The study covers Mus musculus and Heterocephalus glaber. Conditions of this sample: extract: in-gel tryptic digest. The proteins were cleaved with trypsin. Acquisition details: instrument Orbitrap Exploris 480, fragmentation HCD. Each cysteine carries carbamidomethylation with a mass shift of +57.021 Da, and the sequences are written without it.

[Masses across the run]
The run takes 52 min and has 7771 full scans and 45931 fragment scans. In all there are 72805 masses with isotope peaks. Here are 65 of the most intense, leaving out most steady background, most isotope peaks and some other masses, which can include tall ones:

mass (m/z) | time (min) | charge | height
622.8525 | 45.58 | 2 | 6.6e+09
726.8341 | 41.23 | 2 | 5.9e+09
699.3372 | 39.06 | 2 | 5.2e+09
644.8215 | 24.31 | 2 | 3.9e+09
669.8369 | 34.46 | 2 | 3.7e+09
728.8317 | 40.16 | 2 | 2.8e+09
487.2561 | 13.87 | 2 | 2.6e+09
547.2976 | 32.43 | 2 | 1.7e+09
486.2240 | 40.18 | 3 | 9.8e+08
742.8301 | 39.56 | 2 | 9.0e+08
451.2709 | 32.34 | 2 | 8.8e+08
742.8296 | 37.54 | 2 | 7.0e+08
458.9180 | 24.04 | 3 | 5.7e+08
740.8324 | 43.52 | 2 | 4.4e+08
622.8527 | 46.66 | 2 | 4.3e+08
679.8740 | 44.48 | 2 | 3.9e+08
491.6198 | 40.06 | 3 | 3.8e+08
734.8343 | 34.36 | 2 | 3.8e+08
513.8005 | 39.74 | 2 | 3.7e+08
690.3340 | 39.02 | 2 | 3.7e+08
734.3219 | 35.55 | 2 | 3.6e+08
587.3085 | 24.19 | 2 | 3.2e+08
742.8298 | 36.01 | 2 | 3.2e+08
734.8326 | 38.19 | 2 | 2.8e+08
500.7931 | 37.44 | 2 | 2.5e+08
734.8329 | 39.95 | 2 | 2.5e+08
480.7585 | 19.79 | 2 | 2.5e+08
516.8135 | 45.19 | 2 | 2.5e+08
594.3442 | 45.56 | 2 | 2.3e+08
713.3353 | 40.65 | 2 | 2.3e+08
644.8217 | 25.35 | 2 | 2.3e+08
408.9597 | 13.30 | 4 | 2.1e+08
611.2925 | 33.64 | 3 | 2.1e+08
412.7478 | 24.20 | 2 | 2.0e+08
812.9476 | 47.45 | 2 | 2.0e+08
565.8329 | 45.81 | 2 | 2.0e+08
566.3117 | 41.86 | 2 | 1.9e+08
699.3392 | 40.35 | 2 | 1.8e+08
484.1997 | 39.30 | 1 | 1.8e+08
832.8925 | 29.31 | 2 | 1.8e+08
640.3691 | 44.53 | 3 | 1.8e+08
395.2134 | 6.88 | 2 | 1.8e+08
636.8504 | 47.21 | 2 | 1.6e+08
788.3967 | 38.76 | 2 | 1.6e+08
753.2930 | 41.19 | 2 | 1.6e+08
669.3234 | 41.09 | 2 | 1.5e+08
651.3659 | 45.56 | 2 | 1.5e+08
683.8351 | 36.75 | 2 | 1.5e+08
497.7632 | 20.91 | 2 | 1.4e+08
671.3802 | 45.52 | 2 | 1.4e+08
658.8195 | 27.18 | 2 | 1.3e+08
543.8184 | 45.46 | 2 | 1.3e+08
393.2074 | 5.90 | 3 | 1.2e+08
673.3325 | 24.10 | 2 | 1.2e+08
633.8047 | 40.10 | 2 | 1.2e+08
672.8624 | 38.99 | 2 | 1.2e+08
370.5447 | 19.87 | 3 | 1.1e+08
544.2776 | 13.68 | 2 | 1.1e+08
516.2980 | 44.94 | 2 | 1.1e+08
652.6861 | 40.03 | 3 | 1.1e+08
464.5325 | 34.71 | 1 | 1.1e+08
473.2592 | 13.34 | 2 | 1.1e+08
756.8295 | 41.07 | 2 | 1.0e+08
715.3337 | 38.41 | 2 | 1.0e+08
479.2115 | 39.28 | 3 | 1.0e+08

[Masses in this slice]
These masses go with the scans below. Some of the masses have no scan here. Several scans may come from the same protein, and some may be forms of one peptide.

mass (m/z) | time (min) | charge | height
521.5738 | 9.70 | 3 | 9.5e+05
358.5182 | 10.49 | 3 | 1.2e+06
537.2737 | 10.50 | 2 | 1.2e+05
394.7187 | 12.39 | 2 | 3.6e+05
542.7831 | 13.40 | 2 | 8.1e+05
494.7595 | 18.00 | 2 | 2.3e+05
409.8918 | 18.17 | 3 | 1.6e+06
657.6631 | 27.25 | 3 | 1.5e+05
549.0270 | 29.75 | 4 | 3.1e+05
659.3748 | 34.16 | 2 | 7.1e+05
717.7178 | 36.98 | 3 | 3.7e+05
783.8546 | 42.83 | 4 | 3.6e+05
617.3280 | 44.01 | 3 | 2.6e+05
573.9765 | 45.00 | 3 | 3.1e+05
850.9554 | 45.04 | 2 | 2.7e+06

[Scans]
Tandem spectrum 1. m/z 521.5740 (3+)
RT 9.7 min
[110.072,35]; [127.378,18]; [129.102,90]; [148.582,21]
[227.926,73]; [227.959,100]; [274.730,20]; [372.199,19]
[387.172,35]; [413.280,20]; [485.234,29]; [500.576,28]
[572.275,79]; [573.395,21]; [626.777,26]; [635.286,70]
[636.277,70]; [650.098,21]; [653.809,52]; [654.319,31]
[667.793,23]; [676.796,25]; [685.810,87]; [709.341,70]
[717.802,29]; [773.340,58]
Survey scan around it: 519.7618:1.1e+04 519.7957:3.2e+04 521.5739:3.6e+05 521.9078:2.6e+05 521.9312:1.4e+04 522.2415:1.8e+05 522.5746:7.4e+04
Match: KTANDM[Oxidation]IHAENM[Oxidation]R (prob. 0.75)
Ions assigned:
* 636.28 = y5
* 773.34 = y6
* 387.17 = y6++
* 717.80 = y12++
* 372.20 = y3-CH4SO
* 572.28 = y5-CH4SO
* 709.34 = y6-CH4SO
* 685.81 = y12-CH4SO++
* 110.07 = immonium H

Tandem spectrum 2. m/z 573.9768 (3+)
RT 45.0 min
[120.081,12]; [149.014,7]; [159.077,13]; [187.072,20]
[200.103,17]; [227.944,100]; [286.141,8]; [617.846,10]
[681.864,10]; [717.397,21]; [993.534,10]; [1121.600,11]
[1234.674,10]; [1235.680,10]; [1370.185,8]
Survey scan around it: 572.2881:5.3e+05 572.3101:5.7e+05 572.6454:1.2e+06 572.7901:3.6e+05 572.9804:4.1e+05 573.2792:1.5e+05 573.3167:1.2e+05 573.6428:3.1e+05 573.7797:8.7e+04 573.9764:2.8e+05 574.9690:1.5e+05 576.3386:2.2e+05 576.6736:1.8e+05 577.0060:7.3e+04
Match: DAVAQLQDSFRVIEK picked at isotope +1 (prob. 0.90)
Ions assigned:
* 993.53 = y8
* 1121.60 = y9
* 1234.67 = y10
* 617.85 = y10++
* 681.86 = y11++
* 717.40 = y12++
* 187.07 = b2
* 286.14 = b3
* 159.08 = a2
* 200.10 = internal AQ
* 120.08 = immonium F
* 1235.68 = y10 isotope

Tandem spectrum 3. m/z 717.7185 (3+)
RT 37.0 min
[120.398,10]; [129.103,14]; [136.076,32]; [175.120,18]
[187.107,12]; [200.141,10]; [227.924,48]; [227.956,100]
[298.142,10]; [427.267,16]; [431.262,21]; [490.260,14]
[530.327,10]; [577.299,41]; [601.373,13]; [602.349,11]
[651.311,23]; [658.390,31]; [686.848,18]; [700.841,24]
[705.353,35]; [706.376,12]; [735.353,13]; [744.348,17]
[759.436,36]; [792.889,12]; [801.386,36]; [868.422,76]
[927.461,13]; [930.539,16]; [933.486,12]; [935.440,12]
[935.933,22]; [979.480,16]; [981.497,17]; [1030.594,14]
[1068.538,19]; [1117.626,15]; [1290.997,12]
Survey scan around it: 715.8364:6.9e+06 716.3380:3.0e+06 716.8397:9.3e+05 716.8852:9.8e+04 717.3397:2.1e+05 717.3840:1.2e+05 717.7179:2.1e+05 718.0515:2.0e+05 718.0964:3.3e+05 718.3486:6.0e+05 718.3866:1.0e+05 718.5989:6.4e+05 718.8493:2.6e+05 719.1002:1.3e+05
Match: SVVM[Oxidation]GTKDTVSTGLTGAVNVAK (prob. 0.90)
Ions assigned:
* 431.26 = y4
* 530.33 = y5
* 601.37 = y6
* 658.39 = y7
* 759.44 = y8
* 1030.59 = y11
* 1117.63 = y12
* 933.49 = y19++
* 187.11 = b2
* 935.44 = b9
* 129.10 = y1-H2O
Looks chimeric with: KALDYVQDHSSGVSNEASIYQSSIDR [z=4] - y1 175.12, b2 200.14, y4 490.26, y5 577.30, y6 705.35, y7 868.42, y8 981.50, y9 1068.54

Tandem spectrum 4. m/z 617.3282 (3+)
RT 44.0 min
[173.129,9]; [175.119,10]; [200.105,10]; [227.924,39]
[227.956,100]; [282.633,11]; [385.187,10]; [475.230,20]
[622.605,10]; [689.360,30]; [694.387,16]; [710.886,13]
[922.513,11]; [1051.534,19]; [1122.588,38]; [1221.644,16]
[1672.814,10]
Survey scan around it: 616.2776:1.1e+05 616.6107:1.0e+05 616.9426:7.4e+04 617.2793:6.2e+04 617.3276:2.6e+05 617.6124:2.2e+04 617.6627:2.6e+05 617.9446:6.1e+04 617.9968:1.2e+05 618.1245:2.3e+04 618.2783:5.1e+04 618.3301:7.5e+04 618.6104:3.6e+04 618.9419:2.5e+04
Match: LSTQAQVAEDILDKYR (prob. 0.90)
Ions assigned:
* 175.12 = y1
* 694.39 = y5
* 922.51 = y7
* 1051.53 = y8
* 1122.59 = y9
* 1221.64 = y10
* 710.89 = y12++
* 173.13 = a2

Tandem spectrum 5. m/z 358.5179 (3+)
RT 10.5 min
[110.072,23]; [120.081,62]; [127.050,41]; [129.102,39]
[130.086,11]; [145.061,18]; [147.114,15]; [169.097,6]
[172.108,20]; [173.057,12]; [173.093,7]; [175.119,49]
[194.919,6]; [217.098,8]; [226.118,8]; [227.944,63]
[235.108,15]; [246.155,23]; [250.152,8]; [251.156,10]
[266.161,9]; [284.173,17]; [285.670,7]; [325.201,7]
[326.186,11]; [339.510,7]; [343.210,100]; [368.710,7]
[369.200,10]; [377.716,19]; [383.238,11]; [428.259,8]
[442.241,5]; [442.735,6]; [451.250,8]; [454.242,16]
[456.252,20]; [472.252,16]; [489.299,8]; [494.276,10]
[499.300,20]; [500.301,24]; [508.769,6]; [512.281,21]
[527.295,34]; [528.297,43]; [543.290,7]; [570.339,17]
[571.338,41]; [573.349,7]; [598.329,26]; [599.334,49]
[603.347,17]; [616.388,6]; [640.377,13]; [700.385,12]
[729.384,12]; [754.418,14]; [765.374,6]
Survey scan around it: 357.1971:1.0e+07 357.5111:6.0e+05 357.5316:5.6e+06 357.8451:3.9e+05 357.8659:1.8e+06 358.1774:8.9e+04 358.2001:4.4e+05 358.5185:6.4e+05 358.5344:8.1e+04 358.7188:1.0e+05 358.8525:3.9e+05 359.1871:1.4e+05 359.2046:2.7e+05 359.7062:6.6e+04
Match: GDFNKEVHK (prob. 0.99)
Ions assigned:
* 147.11 = y1
* 284.17 = y2
* 383.24 = y3
* 512.28 = y4
* 640.38 = y5
* 754.42 = y6
* 377.72 = y6++
* 451.25 = y7++
* 508.77 = y8++
* 339.51 = y8+++
* 173.06 = b2
* 129.10 = y1-H2O
* 130.09 = y1-NH3
* 266.16 = y2-H2O
* 494.28 = y4-H2O
* 368.71 = y6-H2O++
* 369.20 = y6-NH3++
* 442.24 = y7-H2O++
* 442.74 = y7-NH3++
* 145.06 = a2
* 110.07 = immonium H
* 120.08 = immonium F

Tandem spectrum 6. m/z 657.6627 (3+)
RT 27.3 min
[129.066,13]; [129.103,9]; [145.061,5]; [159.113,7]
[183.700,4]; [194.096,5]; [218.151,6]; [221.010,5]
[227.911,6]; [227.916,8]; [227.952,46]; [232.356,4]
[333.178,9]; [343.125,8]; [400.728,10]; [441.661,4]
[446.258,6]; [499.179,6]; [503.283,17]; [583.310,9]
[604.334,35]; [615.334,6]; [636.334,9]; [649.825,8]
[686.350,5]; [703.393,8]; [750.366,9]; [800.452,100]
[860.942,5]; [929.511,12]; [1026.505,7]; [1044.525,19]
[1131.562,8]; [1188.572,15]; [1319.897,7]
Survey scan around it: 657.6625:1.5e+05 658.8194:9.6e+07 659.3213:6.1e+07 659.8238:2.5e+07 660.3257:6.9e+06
Match: no confident match

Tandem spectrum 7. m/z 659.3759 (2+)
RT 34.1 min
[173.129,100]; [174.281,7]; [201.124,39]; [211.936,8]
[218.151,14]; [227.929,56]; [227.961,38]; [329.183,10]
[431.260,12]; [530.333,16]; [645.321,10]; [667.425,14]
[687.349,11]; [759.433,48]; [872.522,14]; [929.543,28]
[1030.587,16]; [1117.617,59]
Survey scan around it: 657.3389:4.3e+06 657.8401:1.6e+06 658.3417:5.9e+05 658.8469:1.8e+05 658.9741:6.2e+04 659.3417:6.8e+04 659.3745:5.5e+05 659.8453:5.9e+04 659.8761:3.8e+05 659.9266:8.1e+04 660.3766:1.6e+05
Against scan 3, the neutral mass is about 833.40 Da lighter. Shared peaks include scan 3's y4, y5, y8, y11 and y12.
Match: TVSTGLTGAVNVAK (prob. 0.99)
Ions assigned:
* 218.15 = y2
* 431.26 = y4
* 530.33 = y5
* 759.43 = y8
* 872.52 = y9
* 929.54 = y10
* 1030.59 = y11
* 1117.62 = y12
* 201.12 = b2
* 173.13 = a2
* 329.18 = internal GLTG

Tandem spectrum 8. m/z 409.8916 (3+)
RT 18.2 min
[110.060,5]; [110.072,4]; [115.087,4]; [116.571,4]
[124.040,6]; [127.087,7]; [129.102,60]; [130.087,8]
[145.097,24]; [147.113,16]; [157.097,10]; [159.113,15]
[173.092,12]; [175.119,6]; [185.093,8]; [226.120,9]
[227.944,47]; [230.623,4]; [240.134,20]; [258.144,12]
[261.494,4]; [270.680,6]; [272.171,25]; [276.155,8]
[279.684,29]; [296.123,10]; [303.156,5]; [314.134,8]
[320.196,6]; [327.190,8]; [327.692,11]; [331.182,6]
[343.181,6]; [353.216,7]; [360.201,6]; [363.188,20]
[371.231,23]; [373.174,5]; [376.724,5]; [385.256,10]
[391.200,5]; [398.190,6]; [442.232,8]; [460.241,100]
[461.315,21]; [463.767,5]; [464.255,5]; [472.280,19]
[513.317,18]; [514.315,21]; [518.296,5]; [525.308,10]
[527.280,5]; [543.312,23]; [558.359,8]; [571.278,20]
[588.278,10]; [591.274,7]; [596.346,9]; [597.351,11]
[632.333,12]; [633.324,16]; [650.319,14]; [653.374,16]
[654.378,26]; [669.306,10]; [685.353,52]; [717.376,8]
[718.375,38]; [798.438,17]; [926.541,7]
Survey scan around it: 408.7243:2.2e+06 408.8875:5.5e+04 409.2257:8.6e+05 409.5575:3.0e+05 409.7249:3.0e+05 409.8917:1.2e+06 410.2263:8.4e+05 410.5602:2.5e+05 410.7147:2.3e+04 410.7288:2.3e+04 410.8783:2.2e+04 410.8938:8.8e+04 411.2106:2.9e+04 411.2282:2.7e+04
Match: ATEKLPQPSEK (prob. 0.99)
Ions assigned:
* 147.11 = y1
* 276.16 = y2
* 363.19 = y3
* 460.24 = y4
* 230.62 = y4++
* 685.35 = y6
* 343.18 = y6++
* 798.44 = y7
* 926.54 = y8
* 463.77 = y8++
* 173.09 = b2
* 543.31 = b5
* 129.10 = y1-H2O
* 130.09 = y1-NH3
* 258.14 = y2-H2O
* 442.23 = y4-H2O
* 571.28 = y5-NH3
* 525.31 = b5-H2O
* 145.10 = a2
* 296.12 = internal PSE-H2O
* 314.13 = internal PSE
* 353.22 = internal EKL-H2O
* 371.23 = internal EKL
* 472.28 = internal TEKL

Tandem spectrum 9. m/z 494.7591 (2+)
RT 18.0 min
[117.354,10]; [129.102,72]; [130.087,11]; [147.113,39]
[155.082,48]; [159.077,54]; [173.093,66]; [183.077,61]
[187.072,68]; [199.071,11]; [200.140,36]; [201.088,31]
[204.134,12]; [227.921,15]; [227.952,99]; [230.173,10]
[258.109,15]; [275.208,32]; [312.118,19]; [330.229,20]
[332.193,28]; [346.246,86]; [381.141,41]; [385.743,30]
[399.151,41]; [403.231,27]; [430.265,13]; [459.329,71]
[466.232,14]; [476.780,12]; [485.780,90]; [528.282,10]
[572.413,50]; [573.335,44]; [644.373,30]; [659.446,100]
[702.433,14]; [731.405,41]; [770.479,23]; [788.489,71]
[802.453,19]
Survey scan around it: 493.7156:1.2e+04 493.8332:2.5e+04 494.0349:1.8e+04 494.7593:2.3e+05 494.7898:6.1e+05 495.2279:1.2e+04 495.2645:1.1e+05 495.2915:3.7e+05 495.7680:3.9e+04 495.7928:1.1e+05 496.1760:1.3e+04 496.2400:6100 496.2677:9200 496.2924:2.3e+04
Match: DAASAGLAGAGK (prob. 0.99)
Ions assigned:
* 147.11 = y1
* 204.13 = y2
* 332.19 = y4
* 403.23 = y5
* 573.34 = y7
* 644.37 = y8
* 731.41 = y9
* 187.07 = b2
* 258.11 = b3
* 129.10 = y1-H2O
* 130.09 = y1-NH3
* 159.08 = a2

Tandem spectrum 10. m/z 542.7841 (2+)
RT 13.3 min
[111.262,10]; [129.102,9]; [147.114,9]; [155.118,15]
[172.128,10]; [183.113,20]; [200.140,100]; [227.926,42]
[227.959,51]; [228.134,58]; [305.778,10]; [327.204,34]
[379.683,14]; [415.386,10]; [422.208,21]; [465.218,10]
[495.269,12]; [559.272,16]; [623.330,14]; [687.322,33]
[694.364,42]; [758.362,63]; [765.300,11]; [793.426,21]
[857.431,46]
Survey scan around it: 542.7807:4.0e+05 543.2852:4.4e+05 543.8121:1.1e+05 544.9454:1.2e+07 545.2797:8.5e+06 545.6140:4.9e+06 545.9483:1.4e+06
Match: NLVAGAHGAM[Oxidation]K (prob. 0.99)
Ions assigned:
* 147.11 = y1
* 422.21 = y4
* 559.27 = y5
* 687.32 = y7
* 758.36 = y8
* 379.68 = y8++
* 857.43 = y9
* 228.13 = b2
* 327.20 = b3
* 129.10 = y1-H2O
* 495.27 = y5-CH4SO
* 623.33 = y7-CH4SO
* 694.36 = y8-CH4SO
* 200.14 = a2

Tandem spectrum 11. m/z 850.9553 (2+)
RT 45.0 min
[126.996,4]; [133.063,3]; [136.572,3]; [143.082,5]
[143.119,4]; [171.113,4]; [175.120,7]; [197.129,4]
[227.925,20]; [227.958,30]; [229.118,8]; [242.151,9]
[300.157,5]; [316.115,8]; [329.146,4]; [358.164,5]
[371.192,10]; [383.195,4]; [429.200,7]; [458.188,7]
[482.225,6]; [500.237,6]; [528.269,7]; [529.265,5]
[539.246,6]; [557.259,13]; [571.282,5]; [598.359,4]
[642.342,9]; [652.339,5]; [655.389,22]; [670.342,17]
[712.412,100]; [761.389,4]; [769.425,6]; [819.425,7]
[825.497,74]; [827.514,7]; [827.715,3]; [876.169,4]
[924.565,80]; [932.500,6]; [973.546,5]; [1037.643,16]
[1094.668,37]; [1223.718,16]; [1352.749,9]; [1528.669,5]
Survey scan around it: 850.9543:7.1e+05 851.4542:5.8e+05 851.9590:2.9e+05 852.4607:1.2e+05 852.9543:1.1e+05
Match: no peptide assigned

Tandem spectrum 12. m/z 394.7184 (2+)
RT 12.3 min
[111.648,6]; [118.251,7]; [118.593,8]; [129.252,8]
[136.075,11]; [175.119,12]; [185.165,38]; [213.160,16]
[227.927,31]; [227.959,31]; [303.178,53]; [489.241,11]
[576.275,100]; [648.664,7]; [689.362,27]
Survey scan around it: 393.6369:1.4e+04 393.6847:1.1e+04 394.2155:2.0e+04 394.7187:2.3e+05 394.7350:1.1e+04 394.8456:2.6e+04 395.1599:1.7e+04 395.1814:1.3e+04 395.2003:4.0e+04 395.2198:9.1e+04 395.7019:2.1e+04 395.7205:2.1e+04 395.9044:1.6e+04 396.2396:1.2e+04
Match: VLSADQR (prob. 0.90)
Ions assigned:
* 175.12 = y1
* 303.18 = y2
* 489.24 = y4
* 576.28 = y5
* 689.36 = y6
* 213.16 = b2
* 185.17 = a2

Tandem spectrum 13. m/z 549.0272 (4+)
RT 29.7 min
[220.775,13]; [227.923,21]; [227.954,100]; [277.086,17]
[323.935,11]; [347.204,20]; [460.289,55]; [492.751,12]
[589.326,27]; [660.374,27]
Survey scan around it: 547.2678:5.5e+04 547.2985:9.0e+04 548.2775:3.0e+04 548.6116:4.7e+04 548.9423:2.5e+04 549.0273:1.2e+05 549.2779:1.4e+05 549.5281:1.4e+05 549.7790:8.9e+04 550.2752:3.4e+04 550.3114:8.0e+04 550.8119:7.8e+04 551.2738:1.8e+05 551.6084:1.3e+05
Match: DQKKTQEQLASEM[Oxidation]AELTAR (prob. 0.60)
Ions assigned:
* 347.20 = y3
* 460.29 = y4
* 589.33 = y5
* 660.37 = y6
* 277.09 = internal EM[Oxidation]

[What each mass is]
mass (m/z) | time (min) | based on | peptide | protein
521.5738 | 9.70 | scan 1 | KTANDM[Oxidation]IHAENM[Oxidation]R (uncertain) | Msn, if the peptide is right
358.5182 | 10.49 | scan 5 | GDFNKEVHK | Msn
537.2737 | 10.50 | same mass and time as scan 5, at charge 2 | GDFNKEVHK | Msn
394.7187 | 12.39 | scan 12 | VLSADQR | Perilipin-4 (G5BZ99)
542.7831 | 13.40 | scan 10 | NLVAGAHGAM[Oxidation]K | Perilipin-4 (G5BZ99)
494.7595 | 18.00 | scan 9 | DAASAGLAGAGK | Perilipin-4 (G5BZ99)
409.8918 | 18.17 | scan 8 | ATEKLPQPSEK | Perilipin-4 (G5BZ99)
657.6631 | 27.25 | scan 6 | not assigned | -
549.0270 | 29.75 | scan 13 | DQKKTQEQLASEM[Oxidation]AELTAR (uncertain) | Msn, if the peptide is right
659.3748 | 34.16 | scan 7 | TVSTGLTGAVNVAK | Perilipin-4 (G5BZ99)
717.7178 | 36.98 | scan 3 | SVVM[Oxidation]GTKDTVSTGLTGAVNVAK | Perilipin-4 (G5BZ99)
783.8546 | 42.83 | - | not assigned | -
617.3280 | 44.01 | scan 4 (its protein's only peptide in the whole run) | LSTQAQVAEDILDKYR | GTPase-activating protein and VPS9 domain-containing protein 1 (G5B6V6) (rests on one peptide)
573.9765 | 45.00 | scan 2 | DAVAQLQDSFRVIEK picked at isotope +1 | Perilipin-4 (G5BZ99)
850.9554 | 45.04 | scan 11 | not assigned | -

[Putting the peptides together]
- Scans 2, 3, 7, 8, 9, 10 and 12: 7 peptides of Perilipin-4 (GW7_06755, G5BZ99, Heterocephalus glaber). These scans cover residues 18-28, 61-71, 189-210, 988-999, 1132-1138 and 1172-1186 of its 1309 residues.